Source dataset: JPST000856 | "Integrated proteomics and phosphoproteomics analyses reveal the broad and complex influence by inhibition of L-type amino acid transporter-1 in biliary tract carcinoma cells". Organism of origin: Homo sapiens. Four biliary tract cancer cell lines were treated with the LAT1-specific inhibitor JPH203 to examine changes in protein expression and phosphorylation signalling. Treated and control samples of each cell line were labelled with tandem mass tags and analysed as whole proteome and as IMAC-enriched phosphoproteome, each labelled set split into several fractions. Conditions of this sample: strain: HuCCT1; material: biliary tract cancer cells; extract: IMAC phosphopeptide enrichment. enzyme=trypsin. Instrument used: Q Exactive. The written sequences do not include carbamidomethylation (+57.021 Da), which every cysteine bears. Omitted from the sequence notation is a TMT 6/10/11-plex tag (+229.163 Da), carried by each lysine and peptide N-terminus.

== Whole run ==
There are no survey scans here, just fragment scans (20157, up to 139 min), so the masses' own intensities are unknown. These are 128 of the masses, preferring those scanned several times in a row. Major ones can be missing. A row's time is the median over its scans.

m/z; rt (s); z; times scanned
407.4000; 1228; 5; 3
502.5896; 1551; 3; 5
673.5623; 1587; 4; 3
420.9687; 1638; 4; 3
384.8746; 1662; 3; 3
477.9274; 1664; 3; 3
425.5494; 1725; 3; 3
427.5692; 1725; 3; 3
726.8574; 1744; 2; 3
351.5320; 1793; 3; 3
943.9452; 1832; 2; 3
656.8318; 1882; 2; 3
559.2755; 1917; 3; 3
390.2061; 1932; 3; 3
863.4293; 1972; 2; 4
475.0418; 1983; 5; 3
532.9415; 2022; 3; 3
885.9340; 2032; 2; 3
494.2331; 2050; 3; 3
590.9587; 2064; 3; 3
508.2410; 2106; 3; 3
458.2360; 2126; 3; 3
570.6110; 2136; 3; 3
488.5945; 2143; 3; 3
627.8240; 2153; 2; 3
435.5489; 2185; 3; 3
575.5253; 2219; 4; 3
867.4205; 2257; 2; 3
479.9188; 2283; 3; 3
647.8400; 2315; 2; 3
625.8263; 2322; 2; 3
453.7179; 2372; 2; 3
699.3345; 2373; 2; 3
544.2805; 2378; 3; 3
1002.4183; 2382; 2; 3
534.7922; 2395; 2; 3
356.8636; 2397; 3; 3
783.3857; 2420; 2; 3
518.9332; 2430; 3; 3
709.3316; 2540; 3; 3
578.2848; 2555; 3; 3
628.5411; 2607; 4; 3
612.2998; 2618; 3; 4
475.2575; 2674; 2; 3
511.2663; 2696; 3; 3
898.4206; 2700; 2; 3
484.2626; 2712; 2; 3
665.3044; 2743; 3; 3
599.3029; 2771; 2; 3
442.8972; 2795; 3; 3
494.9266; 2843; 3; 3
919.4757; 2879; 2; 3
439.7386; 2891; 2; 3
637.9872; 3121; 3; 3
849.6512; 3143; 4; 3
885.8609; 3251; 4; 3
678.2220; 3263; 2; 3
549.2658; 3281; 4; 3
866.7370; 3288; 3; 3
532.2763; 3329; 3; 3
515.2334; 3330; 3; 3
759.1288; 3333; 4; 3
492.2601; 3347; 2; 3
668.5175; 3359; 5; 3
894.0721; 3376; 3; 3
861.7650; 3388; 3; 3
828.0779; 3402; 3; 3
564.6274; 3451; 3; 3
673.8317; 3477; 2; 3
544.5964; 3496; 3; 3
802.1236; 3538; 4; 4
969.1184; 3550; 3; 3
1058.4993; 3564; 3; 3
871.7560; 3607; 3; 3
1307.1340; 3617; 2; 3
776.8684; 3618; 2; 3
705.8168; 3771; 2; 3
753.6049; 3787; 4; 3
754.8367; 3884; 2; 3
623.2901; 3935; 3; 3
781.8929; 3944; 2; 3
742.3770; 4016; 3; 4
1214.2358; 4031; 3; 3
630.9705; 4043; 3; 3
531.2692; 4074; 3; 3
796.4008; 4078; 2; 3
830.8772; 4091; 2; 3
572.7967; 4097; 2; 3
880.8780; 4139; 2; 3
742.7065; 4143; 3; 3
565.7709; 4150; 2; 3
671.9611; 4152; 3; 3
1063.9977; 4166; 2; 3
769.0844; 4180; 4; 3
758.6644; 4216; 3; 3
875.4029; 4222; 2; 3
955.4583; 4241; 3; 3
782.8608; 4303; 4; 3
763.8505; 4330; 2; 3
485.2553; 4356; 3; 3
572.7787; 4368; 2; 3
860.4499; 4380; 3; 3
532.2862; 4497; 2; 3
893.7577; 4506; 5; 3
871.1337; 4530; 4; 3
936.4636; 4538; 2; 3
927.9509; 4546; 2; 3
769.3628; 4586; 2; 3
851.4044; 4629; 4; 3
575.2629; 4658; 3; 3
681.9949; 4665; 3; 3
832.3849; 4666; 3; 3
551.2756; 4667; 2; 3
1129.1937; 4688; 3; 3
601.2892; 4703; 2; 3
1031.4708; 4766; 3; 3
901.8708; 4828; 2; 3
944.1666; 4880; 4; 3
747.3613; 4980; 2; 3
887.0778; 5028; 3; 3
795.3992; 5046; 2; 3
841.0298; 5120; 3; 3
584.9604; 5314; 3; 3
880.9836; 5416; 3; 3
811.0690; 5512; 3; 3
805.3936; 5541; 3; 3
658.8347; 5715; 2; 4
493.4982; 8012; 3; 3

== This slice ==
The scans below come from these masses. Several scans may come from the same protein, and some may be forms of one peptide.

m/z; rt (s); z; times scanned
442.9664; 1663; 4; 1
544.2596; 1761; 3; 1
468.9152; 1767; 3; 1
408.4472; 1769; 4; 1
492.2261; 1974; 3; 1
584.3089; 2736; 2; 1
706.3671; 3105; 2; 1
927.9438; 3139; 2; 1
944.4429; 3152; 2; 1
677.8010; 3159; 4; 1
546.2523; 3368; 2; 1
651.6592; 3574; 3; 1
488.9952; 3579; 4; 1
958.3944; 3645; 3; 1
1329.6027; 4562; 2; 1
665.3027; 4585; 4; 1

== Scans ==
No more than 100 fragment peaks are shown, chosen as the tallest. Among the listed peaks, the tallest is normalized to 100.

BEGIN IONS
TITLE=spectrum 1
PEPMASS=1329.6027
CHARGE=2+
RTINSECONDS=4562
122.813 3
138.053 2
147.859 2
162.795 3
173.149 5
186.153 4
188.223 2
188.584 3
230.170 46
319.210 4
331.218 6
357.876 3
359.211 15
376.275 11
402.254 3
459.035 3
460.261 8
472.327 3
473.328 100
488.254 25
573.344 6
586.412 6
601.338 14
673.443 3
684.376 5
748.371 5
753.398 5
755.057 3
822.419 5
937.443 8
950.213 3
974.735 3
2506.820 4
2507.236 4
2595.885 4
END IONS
Peak identities:
  376.275 y1 +K
  473.328 y2 +P
  586.412 y3 +I
  673.443 y4 +S
  359.211 b1 +E
  488.254 b2 +E
  601.338 b3 +L
  748.371 b4 +M(ox)
  684.376 b4-64
  331.218 a1
  460.261 a2
  573.344 a3
  230.170 whole tag
Hits: {"EELM(ox)SS(ph)DLEETAGS(ph)TSIPK": 0.20, "EELM(ox)S(ph)SDLEETAGS(ph)TSIPK": 0.15, "EELM(ox)SS(ph)DLEETAGST(ph)SIPK": 0.10, "EELM(ox)S(ph)SDLEETAGST(ph)SIPK": 0.10, "something unlisted": 0.45}
Too few site-determining ions to place the modification firmly.
From: Nucleolar protein 56 (NOP56, O00567), if the peptide is right

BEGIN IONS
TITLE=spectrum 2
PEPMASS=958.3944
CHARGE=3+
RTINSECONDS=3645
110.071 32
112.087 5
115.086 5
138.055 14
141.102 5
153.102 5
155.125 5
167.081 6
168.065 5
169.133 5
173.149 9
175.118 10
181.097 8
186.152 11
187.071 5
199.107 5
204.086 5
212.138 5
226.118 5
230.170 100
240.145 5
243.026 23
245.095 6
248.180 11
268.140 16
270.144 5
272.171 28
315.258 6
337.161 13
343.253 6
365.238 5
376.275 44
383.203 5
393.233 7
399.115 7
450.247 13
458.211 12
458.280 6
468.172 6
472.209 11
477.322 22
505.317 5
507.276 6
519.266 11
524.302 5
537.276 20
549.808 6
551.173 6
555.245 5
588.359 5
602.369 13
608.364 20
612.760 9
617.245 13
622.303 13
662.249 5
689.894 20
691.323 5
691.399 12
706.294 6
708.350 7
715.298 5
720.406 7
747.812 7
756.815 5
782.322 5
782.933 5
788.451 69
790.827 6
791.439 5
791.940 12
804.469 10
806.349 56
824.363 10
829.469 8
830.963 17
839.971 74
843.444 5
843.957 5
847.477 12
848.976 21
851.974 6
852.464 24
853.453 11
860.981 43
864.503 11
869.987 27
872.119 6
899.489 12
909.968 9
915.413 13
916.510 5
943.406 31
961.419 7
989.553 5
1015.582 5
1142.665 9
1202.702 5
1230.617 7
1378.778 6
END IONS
Peak identities:
  376.275 y1 +K
  477.322 y2 +T
  608.364 y3 +M
  393.233 b1 +Y
  507.276 b3 +GG
  622.303 b4 +D
  691.399 y4-64
  788.451 y5-64
  916.510 y6-64
  1015.582 y7-64
  691.323 b5-98
  806.349 b6-98
  943.406 b7-98
  472.209 b7-98^2+
  365.238 a1
  110.071 imm. H
  230.170 whole tag
Hits: {"YGGDS(ph)DHPS(ph)DGETSVQPM(ox)MTK": 0.25, "YGGDSDHPS(ph)DGETS(ph)VQPM(ox)MTK": 0.20, "YGGDSDHPSDGET(ph)S(ph)VQPM(ox)MTK": 0.15, "YGGDS(ph)DHPSDGETS(ph)VQPM(ox)MTK": 0.15, "something unlisted": 0.25}
Too few site-determining ions to place the modification firmly.
From: Microprocessor complex subunit DGCR8 (DGCR8, Q8WYQ5), if the peptide is right

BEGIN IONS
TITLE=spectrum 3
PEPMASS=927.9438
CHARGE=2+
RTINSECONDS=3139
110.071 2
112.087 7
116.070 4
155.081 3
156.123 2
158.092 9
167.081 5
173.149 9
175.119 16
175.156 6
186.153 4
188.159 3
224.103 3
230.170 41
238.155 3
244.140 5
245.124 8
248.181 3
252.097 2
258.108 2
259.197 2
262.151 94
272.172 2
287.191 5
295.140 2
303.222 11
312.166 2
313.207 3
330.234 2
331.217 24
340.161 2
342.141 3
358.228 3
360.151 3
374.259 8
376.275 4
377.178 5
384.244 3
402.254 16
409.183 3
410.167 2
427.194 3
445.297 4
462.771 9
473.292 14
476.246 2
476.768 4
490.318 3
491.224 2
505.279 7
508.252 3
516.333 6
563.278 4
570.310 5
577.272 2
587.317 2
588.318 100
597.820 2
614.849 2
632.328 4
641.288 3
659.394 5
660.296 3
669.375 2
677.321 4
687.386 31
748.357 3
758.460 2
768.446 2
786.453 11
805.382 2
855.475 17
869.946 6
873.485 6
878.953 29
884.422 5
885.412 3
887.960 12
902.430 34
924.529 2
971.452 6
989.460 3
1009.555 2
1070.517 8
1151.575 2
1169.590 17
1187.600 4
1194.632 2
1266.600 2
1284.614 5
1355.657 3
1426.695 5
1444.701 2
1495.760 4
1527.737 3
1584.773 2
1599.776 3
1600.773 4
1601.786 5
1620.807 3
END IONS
Peak identities:
  175.119 y1 +R
  262.151 y2 +S
  377.178 y3 +D
  476.246 y4 +V
  563.278 y5 +S
  677.321 y6 +N
  748.357 y7 +A
  805.382 y8 +G
  902.430 y9 +P
  331.217 b1 +T
  402.254 b2 +A
  473.292 b3 +A
  588.318 b4 +D
  687.386 b5 +V
  786.453 b6 +V
  158.092 y1-17
  244.140 y2-18
  245.124 y2-17
  360.151 y3-17
  660.296 y6-17
  884.422 y9-18
  885.412 y9-17
  971.452 y10-98
  1070.517 y11-98
  1169.590 y12-98
  1284.614 y13-98
  1355.657 y14-98
  1426.695 y15-98
  384.244 b2-18
  570.310 b4-18
  669.375 b5-18
  768.446 b6-18
  855.475 b7-98
  1009.555 b9-98
  1194.632 b11-98
  1495.760 b14-98
  303.222 a1
  374.259 a2
  445.297 a3
  659.394 a5
  758.460 a6
  878.953 parent-98^2+
  155.081 internal PG
  258.108 internal AAD
  340.161 internal PGAN
  427.194 internal PGANS
  112.087 imm. R-17
  230.170 whole tag
Hits: {"TAADVVS(ph)PGANSVDSR": 0.99}
From: OTU domain-containing protein 4 (OTUD4, Q01804)

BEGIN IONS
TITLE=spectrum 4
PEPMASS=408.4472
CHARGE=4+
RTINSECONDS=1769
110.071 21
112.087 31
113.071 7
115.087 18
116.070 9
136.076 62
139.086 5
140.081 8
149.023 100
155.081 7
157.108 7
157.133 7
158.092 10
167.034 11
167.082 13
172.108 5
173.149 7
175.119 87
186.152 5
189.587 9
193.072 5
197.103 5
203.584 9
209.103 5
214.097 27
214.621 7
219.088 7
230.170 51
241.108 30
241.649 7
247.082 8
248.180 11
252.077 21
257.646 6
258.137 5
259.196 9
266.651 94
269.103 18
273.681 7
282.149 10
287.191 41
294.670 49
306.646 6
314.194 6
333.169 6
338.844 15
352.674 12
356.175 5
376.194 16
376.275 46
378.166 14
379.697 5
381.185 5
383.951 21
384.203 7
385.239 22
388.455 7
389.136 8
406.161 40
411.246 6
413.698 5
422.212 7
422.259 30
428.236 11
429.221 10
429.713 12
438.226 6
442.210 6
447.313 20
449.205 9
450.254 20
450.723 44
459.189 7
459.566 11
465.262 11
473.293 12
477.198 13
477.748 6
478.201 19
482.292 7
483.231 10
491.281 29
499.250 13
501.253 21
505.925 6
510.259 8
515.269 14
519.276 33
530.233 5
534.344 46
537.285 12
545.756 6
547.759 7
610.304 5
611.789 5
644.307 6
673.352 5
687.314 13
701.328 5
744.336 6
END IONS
Peak identities:
  175.119 y1 +R
  266.651 y4^2+ +SNR
  352.674 y6^2+ +GD
  338.844 y9^3+ +PGR
  287.191 b1 +G
  450.254 b2 +Y
  157.108 y1-18
  158.092 y1-17
  314.194 y2-17
  428.236 y3-17
  214.621 y3-17^2+
  515.269 y4-17
  257.646 y4-18^2+
  258.137 y4-17^2+
  687.314 y6-17
  422.212 y7-17^2+
  450.723 y8-17^2+
  499.250 y9-17^2+
  519.276 b3-98
  673.352 b5-98
  501.253 b8-98^2+
  259.196 a1
  422.259 a2
  383.951 parent-98^4+
  483.231 internal PGRGD
  112.087 imm. R-17
  136.076 imm. Y
  230.170 whole tag
  384.203 parent-98^4+ M+1
Hits: {"GYS(ph)PGRGDSNRR": 0.99}
From: BCLAF1 and THRAP3 family member 3 (BCLAF3, A2AJT9)

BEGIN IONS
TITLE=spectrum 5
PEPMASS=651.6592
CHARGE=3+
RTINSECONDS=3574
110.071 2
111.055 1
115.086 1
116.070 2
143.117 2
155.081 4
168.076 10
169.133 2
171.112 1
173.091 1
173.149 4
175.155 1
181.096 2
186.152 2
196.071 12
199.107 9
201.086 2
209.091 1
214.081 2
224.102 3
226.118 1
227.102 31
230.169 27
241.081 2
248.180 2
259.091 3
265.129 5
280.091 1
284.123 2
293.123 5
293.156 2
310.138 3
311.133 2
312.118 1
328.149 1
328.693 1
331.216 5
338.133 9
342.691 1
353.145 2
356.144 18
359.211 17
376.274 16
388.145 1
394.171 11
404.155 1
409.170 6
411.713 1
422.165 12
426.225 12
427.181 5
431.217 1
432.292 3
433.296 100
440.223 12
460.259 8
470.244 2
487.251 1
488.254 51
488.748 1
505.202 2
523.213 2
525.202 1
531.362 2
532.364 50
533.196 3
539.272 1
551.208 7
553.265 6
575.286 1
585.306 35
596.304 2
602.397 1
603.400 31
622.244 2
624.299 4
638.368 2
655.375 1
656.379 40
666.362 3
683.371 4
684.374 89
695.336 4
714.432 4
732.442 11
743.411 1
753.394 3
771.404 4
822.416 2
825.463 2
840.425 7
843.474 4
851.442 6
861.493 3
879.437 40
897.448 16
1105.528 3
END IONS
Peak identities:
  376.274 y1 +K
  433.296 y2 +G
  532.364 y3 +V
  603.400 y4 +A
  732.442 y5 +E
  861.493 y6 +E
  359.211 b1 +E
  488.254 b2 +E
  585.306 b3 +P
  684.374 b4 +V
  771.404 b5 +S
  714.432 y5-18
  843.474 y6-18
  470.244 b2-18
  666.362 b4-18
  753.394 b5-18
  840.425 b6-98
  897.448 b7-98
  331.216 a1
  460.259 a2
  656.379 a4
  743.411 a5
  143.117 internal AV-28
  155.081 internal GP
  171.112 internal AV
  173.091 internal EA-28
  199.107 internal EP-28
  201.086 internal EA
  209.091 internal EP-18
  227.102 internal EP
  241.081 internal EE-18
  259.091 internal EE
  284.123 internal GPE
  338.133 internal PEE-18
  356.144 internal PEE
  427.181 internal PEEA
  230.169 whole tag
Hits: {"EEPVSS(ph)GPEEAVGK": 0.98}
From: Nucleolar protein 56 (NOP56, O00567)

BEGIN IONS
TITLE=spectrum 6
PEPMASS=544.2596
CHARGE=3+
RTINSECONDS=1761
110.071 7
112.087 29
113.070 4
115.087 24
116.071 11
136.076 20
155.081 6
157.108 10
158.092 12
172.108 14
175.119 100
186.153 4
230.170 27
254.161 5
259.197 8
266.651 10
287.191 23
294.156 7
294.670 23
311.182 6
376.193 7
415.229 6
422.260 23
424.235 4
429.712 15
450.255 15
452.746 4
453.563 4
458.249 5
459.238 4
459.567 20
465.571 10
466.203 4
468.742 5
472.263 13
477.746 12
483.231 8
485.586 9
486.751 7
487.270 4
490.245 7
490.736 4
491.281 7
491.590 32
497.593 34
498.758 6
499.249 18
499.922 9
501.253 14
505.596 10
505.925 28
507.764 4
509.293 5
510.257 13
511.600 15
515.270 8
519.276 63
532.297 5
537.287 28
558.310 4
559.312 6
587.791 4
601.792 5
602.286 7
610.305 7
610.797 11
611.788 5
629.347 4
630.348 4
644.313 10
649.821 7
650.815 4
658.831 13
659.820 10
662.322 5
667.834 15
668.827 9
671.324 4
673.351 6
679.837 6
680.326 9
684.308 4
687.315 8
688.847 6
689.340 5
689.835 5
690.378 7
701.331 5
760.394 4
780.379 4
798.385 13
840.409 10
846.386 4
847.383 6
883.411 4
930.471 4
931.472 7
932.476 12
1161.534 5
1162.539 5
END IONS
Same neutral mass as scan 4, in a different charge state and at about the same time. Recurring here: scan 4's b1, b2, y1 and y4^2+.
Peak identities:
  175.119 y1 +R
  532.297 y4 +SNR
  266.651 y4^2+
  459.238 y8^2+
  507.764 y9^2+ +P
  287.191 b1 +G
  450.255 b2 +Y
  157.108 y1-18
  158.092 y1-17
  515.270 y4-17
  687.315 y6-17
  498.758 y9-18^2+
  499.249 y9-17^2+
  519.276 b3-98
  673.351 b5-98
  415.229 b6-98^2+
  501.253 b8-98^2+
  601.792 b10-98^2+
  679.837 b11-98^2+
  259.197 a1
  422.260 a2
  511.600 parent-98^3+
  311.182 internal PGR
  483.231 internal PGRGD
  112.087 imm. R-17
  136.076 imm. Y
  230.170 whole tag
Hits: {"GYS(ph)PGRGDSNRR": 0.99}
From: BCLAF1 and THRAP3 family member 3 (BCLAF3, A2AJT9)

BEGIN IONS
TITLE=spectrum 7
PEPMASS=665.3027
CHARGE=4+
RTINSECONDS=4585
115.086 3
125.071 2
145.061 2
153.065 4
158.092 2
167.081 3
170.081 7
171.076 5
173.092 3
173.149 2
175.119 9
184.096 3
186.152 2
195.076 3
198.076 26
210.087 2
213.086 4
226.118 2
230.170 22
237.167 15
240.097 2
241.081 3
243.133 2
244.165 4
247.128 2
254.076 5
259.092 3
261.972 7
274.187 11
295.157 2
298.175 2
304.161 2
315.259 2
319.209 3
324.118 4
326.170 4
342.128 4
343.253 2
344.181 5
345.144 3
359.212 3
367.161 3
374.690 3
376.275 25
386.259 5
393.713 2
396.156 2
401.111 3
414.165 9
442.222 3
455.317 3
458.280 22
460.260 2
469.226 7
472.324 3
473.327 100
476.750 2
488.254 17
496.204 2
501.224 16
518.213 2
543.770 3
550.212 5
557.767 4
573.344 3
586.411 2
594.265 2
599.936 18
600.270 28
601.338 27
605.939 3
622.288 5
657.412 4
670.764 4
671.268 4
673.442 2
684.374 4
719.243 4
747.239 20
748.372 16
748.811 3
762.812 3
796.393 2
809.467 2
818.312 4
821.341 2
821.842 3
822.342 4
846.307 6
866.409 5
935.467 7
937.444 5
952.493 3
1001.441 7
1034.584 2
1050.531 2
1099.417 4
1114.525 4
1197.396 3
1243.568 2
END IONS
Peak identities:
  376.275 y1 +K
  473.327 y2 +P
  237.167 y2^2+
  586.411 y3 +I
  673.442 y4 +S
  359.212 b1 +E
  488.254 b2 +E
  601.338 b3 +L
  748.372 b4 +M(ox)
  1197.396 b7 +S(ph)S(ph)D
  455.317 y2-18
  684.374 b4-64
  1099.417 b7-98
  460.260 a2
  573.344 a3
  298.175 internal SIP
  230.170 whole tag
Hits: {"EELM(ox)S(ph)S(ph)DLEETAGSTSIPK": 0.99}
From: Nucleolar protein 56 (NOP56, O00567)

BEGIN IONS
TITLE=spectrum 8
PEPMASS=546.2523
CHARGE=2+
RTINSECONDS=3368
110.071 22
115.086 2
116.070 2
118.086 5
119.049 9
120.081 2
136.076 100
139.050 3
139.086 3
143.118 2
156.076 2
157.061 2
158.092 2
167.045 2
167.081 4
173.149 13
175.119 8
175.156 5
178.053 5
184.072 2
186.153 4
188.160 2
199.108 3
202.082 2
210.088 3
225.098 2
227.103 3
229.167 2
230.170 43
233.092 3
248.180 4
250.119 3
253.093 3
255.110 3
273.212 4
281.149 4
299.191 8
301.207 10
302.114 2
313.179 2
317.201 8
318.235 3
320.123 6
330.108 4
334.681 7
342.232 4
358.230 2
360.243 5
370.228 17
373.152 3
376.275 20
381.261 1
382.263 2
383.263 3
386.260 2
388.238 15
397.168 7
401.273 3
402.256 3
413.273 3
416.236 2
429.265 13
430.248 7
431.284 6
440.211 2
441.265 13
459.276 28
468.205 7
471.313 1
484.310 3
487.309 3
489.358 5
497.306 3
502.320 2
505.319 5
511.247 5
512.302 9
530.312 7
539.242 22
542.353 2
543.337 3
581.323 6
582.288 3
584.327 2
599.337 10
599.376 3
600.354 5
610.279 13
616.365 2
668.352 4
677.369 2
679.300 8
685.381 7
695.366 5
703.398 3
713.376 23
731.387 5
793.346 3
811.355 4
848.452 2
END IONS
Peak identities:
  118.086 y1 +V
  281.149 y2 +Y
  397.168 b1 +S(ph)
  468.205 b2 +A
  539.242 b3 +A
  610.279 b4 +A
  811.355 b6 +SN
  370.228 b2-98
  441.265 b3-98
  512.302 b4-98
  599.337 b5-98
  679.300 b5-18
  713.376 b6-98
  793.346 b6-18
  440.211 a2
  511.247 a3
  582.288 a4
  136.076 imm. Y
  230.170 whole tag
Hits: {"S(ph)AAASNYV": 0.99}
From: Claudin-4 (CLDN4, O14493)

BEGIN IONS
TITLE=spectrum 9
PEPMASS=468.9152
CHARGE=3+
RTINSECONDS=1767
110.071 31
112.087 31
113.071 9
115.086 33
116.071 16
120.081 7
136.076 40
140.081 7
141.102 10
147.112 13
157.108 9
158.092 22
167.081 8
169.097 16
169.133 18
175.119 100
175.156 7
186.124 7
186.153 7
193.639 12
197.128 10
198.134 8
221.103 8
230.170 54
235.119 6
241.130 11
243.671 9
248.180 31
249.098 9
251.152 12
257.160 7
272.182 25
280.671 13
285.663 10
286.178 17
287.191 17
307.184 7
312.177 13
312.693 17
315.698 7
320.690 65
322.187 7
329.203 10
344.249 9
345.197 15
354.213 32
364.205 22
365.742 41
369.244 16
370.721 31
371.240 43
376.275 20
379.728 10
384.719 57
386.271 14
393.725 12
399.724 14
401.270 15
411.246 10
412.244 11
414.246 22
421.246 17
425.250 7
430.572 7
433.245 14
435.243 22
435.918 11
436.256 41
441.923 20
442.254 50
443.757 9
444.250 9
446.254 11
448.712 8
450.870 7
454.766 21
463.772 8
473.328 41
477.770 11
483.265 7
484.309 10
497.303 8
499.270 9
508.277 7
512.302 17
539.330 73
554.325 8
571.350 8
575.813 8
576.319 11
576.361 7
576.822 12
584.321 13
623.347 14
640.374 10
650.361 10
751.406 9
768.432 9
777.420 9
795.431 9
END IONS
Peak identities:
  175.119 y1 +R
  371.240 y3 +PV
  186.124 y3^2+
  539.330 y5 +PA
  386.271 b1 +R
  193.639 b1^2+
  571.350 b3 +QG
  286.178 b3^2+
  157.108 y1-18
  158.092 y1-17
  257.160 y2-17
  354.213 y3-17
  425.250 y4-17
  650.361 y6-17
  497.303 b2-17
  554.325 b3-17
  640.374 b4-98
  320.690 b4-98^2+
  768.432 b5-98
  384.719 b5-98^2+
  433.245 b6-98^2+
  436.256 parent-98^3+
  112.087 imm. R-17
  230.170 whole tag
Hits: {"RQGS(ph)QPAPVR": 0.99}
From: Probable ubiquitin carboxyl-terminal hydrolase MINDY-4 (MINDY4, Q4G0A6)

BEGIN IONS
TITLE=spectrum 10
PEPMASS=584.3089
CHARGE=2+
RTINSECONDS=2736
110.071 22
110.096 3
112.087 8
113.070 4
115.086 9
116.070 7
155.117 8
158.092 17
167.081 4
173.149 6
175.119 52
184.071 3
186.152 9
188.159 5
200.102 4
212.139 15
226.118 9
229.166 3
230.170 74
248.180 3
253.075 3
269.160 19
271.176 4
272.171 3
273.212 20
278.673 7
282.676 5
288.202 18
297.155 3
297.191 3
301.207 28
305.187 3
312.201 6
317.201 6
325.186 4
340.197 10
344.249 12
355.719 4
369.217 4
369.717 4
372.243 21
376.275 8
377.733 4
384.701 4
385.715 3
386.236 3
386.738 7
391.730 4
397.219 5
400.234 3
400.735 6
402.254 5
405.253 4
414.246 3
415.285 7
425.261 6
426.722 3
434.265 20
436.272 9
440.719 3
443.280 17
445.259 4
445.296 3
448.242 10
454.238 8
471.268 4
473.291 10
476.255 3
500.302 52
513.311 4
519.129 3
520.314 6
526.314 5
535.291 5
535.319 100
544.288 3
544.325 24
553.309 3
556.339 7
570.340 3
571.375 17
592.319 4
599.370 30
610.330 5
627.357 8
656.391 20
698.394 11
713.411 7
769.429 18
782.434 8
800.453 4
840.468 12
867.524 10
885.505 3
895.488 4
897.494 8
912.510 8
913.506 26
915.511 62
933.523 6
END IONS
Peak identities:
  175.119 y1 +R
  288.202 y2 +L
  301.207 b1 +A
  372.243 b2 +A
  443.280 b3 +A
  500.302 b4 +G
  599.370 b5 +V
  656.391 b6 +G
  713.411 b7 +G
  158.092 y1-17
  271.176 y2-17
  414.246 y4-98
  471.268 y5-98
  570.340 y6-98
  627.357 y7-98
  698.394 y8-98
  769.429 y9-98
  782.434 b8-98
  273.212 a1
  344.249 a2
  415.285 a3
  571.375 a5
  535.319 parent-98^2+
  200.102 internal AAG
  112.087 imm. R-17
  230.170 whole tag
Hits: {"AAAGVGGS(ph)LR": 0.99}
From: Leucine zipper putative tumor suppressor 2 (LZTS2, Q9BRK4)

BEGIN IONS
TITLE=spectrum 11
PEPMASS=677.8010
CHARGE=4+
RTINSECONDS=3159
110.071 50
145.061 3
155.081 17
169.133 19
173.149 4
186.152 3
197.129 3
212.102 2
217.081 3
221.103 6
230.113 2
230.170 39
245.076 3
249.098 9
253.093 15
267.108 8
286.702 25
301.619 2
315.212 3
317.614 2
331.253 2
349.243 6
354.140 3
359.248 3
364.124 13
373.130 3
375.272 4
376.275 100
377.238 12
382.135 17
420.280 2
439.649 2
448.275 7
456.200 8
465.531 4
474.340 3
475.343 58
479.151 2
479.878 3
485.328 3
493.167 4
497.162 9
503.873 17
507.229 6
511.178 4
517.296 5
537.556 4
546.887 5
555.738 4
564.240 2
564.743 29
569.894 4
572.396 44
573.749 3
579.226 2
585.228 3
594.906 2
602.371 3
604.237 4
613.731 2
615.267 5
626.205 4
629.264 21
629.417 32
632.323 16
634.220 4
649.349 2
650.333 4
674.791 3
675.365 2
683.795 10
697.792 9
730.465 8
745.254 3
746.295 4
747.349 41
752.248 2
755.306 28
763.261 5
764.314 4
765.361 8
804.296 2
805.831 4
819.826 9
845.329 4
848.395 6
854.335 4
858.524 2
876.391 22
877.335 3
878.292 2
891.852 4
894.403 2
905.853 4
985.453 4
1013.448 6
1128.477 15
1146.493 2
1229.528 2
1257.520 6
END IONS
Peak identities:
  376.275 y1 +K
  475.343 y2 +V
  572.396 y3 +P
  286.702 y3^2+
  629.417 y4 +G
  315.212 y4^2+
  730.465 y5 +T
  858.524 y7 +GA
  377.238 b1 +F
  448.275 b2 +A
  615.267 b3 +S(ph)
  845.329 b5 +DD
  613.731 b8^2+ +EHD
  804.296 b11^2+ +EHD
  359.248 y1-17
  517.296 b3-98
  632.323 b4-98
  747.349 b5-98
  876.391 b6-98
  1013.448 b7-98
  507.229 b7-98^2+
  1128.477 b8-98
  564.743 b8-98^2+
  1257.520 b9-98
  629.264 b9-98^2+
  697.792 b10-98^2+
  755.306 b11-98^2+
  819.826 b12-98^2+
  349.243 a1
  420.280 a2
  155.081 internal GP
  169.133 internal PV-28
  197.129 internal PV
  212.102 internal GAT-18
  217.081 internal DE-28
  230.113 internal GAT
  245.076 internal DE
  249.098 internal EH-18
  253.093 internal HD
  267.108 internal EH
  364.124 internal DEH-18
  382.135 internal DEH
  497.162 internal DDEH
  511.178 internal EHDE
  110.071 imm. H
  230.170 whole tag
Hits: {"FAS(ph)DDEHDEHDENGATGPVK": 0.99}
From: Lupus La protein (SSB, P05455)

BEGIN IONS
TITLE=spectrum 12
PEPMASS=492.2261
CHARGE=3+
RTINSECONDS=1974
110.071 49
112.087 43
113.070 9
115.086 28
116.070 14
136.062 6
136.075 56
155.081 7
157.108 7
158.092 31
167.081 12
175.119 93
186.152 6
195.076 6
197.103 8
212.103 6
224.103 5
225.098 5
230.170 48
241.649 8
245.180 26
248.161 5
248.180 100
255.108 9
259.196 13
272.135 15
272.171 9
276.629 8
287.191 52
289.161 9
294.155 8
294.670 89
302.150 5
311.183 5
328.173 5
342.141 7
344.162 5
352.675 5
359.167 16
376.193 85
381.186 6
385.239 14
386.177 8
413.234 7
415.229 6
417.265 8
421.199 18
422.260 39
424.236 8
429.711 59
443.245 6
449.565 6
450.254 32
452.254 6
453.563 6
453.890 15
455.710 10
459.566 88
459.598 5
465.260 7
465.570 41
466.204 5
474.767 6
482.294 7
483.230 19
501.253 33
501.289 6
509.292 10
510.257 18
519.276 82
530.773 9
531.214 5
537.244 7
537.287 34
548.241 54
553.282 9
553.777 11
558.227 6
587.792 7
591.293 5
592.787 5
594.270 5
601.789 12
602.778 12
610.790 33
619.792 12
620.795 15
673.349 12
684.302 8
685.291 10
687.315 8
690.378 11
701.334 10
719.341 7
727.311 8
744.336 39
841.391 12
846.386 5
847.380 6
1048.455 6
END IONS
Against scan 6, the neutral mass is about 156.10 Da lighter. The peaks in common include that scan's b1, b2 and y1. Moved by the same mass, divided by the ion's charge: scan 6's y4 to 376.193 (y3 here), y8^2+ to 381.186 (y7^2+ here), y9^2+ to 429.711 (y8^2+ here).
Peak identities:
  175.119 y1 +R
  289.161 y2 +N
  376.193 y3 +S
  548.241 y5 +GD
  352.675 y6^2+ +R
  381.186 y7^2+ +G
  429.711 y8^2+ +P
  287.191 b1 +G
  450.254 b2 +Y
  157.108 y1-18
  158.092 y1-17
  272.135 y2-17
  359.167 y3-17
  531.214 y5-17
  687.315 y6-17
  344.162 y6-17^2+
  744.336 y7-17
  841.391 y8-17
  421.199 y8-17^2+
  519.276 b3-98
  673.349 b5-98
  415.229 b6-98^2+
  501.253 b8-98^2+
  601.789 b10-98^2+
  259.196 a1
  422.260 a2
  459.566 parent-98^3+
  155.081 internal PG
  311.183 internal PGR
  386.177 internal GRGD
  483.230 internal PGRGD
  112.087 imm. R-17
  136.075 imm. Y
  230.170 whole tag
Hits: {"GYS(ph)PGRGDSNR": 0.99}
From: BCLAF1 and THRAP3 family member 3 (BCLAF3, A2AJT9)

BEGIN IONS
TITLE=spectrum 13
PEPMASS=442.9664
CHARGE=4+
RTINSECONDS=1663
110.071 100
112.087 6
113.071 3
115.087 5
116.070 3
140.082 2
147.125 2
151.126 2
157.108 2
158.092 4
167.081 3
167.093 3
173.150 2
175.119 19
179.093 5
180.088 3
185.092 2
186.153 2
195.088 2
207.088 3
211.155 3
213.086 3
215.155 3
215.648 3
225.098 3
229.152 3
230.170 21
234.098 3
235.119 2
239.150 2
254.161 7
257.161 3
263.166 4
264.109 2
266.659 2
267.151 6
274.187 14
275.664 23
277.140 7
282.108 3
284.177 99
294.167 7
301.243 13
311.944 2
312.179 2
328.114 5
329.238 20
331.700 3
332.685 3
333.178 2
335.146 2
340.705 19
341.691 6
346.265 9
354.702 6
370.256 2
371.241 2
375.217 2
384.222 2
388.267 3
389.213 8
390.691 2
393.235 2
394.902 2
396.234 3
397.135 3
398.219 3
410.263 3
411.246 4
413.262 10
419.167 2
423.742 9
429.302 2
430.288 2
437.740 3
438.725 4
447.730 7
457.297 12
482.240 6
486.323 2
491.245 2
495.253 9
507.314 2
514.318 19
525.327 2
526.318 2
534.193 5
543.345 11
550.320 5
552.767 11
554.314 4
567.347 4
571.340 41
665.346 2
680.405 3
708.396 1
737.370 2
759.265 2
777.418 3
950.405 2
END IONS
Peak identities:
  175.119 y1 +R
  274.187 y2 +V
  430.288 y3 +R
  215.648 y3^2+
  567.347 y4 +H
  284.177 y4^2+
  341.691 y5^2+ +D
  447.730 y7^2+ +PD
  329.238 b1 +V
  457.297 b2 +Q
  514.318 b3 +G
  571.340 b4 +G
  708.396 b5 +H
  354.702 b5^2+
  157.108 y1-18
  158.092 y1-17
  257.161 y2-17
  413.262 y3-17
  550.320 y4-17
  275.664 y4-17^2+
  665.346 y5-17
  332.685 y5-18^2+
  333.178 y5-17^2+
  390.691 y6-17^2+
  438.725 y7-18^2+
  482.240 y8-98^2+
  554.314 b4-17
  777.418 b6-98
  389.213 b6-98^2+
  437.740 b7-98^2+
  495.253 b8-98^2+
  552.767 b9-98^2+
  301.243 a1
  429.302 a2
  486.323 a3
  543.345 a4
  680.405 a5
  167.093 internal GH-28
  185.092 internal PD-28
  195.088 internal GH
  213.086 internal PD
  294.167 internal HR
  328.114 internal PDD
  393.235 internal HRV
  110.071 imm. H
  112.087 imm. R-17
  230.170 whole tag
Hits: {"VQGGHS(ph)PDDHRVR": 0.99}
From: BCLAF1 and THRAP3 family member 3 (BCLAF3, A2AJT9)

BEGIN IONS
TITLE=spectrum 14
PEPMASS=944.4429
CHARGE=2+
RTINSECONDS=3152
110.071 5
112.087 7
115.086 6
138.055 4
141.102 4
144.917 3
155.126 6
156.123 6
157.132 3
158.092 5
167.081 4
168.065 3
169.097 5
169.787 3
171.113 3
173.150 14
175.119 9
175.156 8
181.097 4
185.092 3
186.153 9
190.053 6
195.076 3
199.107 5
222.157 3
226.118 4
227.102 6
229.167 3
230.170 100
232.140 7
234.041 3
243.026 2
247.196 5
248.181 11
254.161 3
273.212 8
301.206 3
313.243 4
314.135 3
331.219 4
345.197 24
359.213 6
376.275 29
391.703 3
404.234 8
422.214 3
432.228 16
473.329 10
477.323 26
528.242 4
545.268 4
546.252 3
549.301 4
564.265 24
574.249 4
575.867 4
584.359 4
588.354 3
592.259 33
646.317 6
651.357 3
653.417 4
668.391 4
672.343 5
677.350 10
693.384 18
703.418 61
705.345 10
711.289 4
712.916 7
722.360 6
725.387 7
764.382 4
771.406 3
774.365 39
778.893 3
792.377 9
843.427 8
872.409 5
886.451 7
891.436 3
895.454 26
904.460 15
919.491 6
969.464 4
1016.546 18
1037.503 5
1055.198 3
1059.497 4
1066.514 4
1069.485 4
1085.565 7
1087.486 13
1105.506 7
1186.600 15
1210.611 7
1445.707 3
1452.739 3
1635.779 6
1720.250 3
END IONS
Peak identities:
  376.275 y1 +K
  477.323 y2 +T
  703.418 y4 +PE
  919.491 y6 +SE
  1016.546 y7 +P
  345.197 b1 +D
  432.228 b2 +S
  592.259 b3 +C
  705.345 b4 +I
  588.354 y3-18
  1085.565 y8-98
  1445.707 y11-98
  574.249 b3-18
  774.365 b5-98
  1087.486 b8-98
  404.234 a2
  564.265 a3
  677.350 a4
  895.454 parent-98^2+
  314.135 internal PSE
  230.170 whole tag
Hits: {"DSCIS(ph)PSEPETK": 0.99}
From: E3 ubiquitin-protein ligase DTX3L (DTX3L, Q8TDB6)

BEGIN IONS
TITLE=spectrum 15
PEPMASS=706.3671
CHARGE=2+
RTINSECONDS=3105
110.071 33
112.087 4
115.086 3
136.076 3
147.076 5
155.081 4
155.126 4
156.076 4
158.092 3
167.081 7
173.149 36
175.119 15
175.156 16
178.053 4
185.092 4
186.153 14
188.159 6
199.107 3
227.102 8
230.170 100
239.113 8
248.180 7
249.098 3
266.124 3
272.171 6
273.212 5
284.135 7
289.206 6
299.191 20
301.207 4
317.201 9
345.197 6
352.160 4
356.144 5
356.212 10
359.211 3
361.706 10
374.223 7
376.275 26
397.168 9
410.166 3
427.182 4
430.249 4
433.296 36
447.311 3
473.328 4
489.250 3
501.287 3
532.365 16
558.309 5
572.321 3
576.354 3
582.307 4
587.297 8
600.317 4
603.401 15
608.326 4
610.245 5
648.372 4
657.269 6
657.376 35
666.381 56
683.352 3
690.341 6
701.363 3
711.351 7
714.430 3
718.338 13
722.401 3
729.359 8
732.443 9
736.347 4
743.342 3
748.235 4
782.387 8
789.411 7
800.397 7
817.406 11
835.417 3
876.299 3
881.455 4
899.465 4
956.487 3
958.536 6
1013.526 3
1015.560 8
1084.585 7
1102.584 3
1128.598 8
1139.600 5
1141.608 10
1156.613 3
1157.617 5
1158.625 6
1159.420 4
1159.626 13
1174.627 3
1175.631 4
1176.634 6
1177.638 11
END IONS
Relative to scan 5, the neutral mass is about 541.24 Da lighter. The peaks in common include scan 5's y1, y2, y3, y4 and y5.
Peak identities:
  376.275 y1 +K
  433.296 y2 +G
  532.365 y3 +V
  603.401 y4 +A
  732.443 y5 +E
  958.536 y7 +PE
  1015.560 y8 +G
  397.168 b1 +S(ph)
  714.430 y5-18
  356.212 b2-98
  582.307 b4-98
  711.351 b5-98
  782.387 b6-98
  881.455 b7-98
  657.376 parent-98^2+
  356.144 internal PEE
  427.182 internal PEEA
  230.170 whole tag
Hits: {"S(ph)GPEEAVGK": 0.99}
From: Nucleolar protein 56 (NOP56, O00567)

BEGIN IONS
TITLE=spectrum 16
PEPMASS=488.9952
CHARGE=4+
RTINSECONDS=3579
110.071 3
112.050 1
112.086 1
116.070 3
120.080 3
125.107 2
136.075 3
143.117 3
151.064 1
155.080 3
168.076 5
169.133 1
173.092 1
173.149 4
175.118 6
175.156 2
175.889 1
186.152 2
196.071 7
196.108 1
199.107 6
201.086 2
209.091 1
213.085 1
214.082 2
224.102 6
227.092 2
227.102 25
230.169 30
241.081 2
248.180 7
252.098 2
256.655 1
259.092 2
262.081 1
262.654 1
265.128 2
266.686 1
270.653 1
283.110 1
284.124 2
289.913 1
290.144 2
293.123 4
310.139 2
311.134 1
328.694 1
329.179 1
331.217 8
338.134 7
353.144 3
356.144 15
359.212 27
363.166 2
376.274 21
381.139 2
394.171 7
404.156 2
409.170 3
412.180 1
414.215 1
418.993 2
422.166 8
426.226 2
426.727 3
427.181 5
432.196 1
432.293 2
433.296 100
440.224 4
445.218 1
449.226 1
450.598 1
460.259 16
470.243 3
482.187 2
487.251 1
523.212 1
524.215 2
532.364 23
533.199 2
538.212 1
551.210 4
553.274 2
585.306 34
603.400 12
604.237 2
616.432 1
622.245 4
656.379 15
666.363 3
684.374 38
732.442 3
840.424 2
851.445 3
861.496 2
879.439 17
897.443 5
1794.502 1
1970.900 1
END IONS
The same neutral mass as scan 5, in a different charge state and at about the same time. The peaks in common include that scan's b1, b3, b4, y1, y2, y3, y4 and y5.
Peak identities:
  376.274 y1 +K
  433.296 y2 +G
  532.364 y3 +V
  266.686 y3^2+
  603.400 y4 +A
  732.442 y5 +E
  359.212 b1 +E
  585.306 b3 +EP
  684.374 b4 +V
  470.243 b2-18
  666.363 b4-18
  840.424 b6-98
  897.443 b7-98
  331.217 a1
  460.259 a2
  656.379 a4
  155.080 internal GP
  173.092 internal EA-28
  199.107 internal EP-28
  201.086 internal EA
  209.091 internal EP-18
  227.102 internal EP
  241.081 internal EE-18
  259.092 internal EE
  284.124 internal GPE
  338.134 internal PEE-18
  356.144 internal PEE
  427.181 internal PEEA
  230.169 whole tag
Hits: {"EEPVSS(ph)GPEEAVGK": 0.80, "EEPVS(ph)SGPEEAVGK": 0.15}
Too few site-determining ions to place the modification firmly.
From: Nucleolar protein 56 (NOP56, O00567)

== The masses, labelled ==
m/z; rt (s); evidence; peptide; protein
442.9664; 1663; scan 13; VQGGHS(ph)PDDHRVR; BCLAF3
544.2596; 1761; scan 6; GYS(ph)PGRGDSNRR; BCLAF3
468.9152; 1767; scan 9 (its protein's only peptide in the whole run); RQGS(ph)QPAPVR; MINDY4 (rests on one peptide)
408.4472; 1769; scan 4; GYS(ph)PGRGDSNRR; BCLAF3
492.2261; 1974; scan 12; GYS(ph)PGRGDSNR; BCLAF3
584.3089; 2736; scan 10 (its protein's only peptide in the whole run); AAAGVGGS(ph)LR; LZTS2 (rests on one peptide)
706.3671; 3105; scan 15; S(ph)GPEEAVGK; NOP56
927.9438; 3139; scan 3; TAADVVS(ph)PGANSVDSR; OTUD4
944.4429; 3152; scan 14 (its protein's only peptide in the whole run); DSCIS(ph)PSEPETK; DTX3L (rests on one peptide)
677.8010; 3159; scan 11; FAS(ph)DDEHDEHDENGATGPVK; SSB
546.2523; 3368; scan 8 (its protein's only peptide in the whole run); S(ph)AAASNYV; CLDN4 (rests on one peptide)
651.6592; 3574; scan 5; EEPVSS(ph)GPEEAVGK; NOP56
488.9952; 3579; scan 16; EEPVSS(ph)GPEEAVGK (site uncertain); NOP56
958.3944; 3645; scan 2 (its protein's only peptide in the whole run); YGGDS(ph)DHPS(ph)DGETSVQPM(ox)MTK (only a guess); DGCR8, if the peptide is right (rests on one peptide)
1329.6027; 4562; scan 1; EELM(ox)SS(ph)DLEETAGS(ph)TSIPK (only a guess); NOP56, if the peptide is right
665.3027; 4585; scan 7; EELM(ox)S(ph)S(ph)DLEETAGSTSIPK; NOP56

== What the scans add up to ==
- Scans 4, 6, 12 and 13: 3 peptides of BCLAF1 and THRAP3 family member 3 (BCLAF3, A2AJT9). These scans cover residues 98-109 and 134-146 of its 711 residues.
- Scans 5, 7, 15 and 16: 3 peptides of Nucleolar protein 56 (NOP56, O00567). These scans cover residues 515-533 and 565-578 of its 594 residues. Scan 1 may belong here too.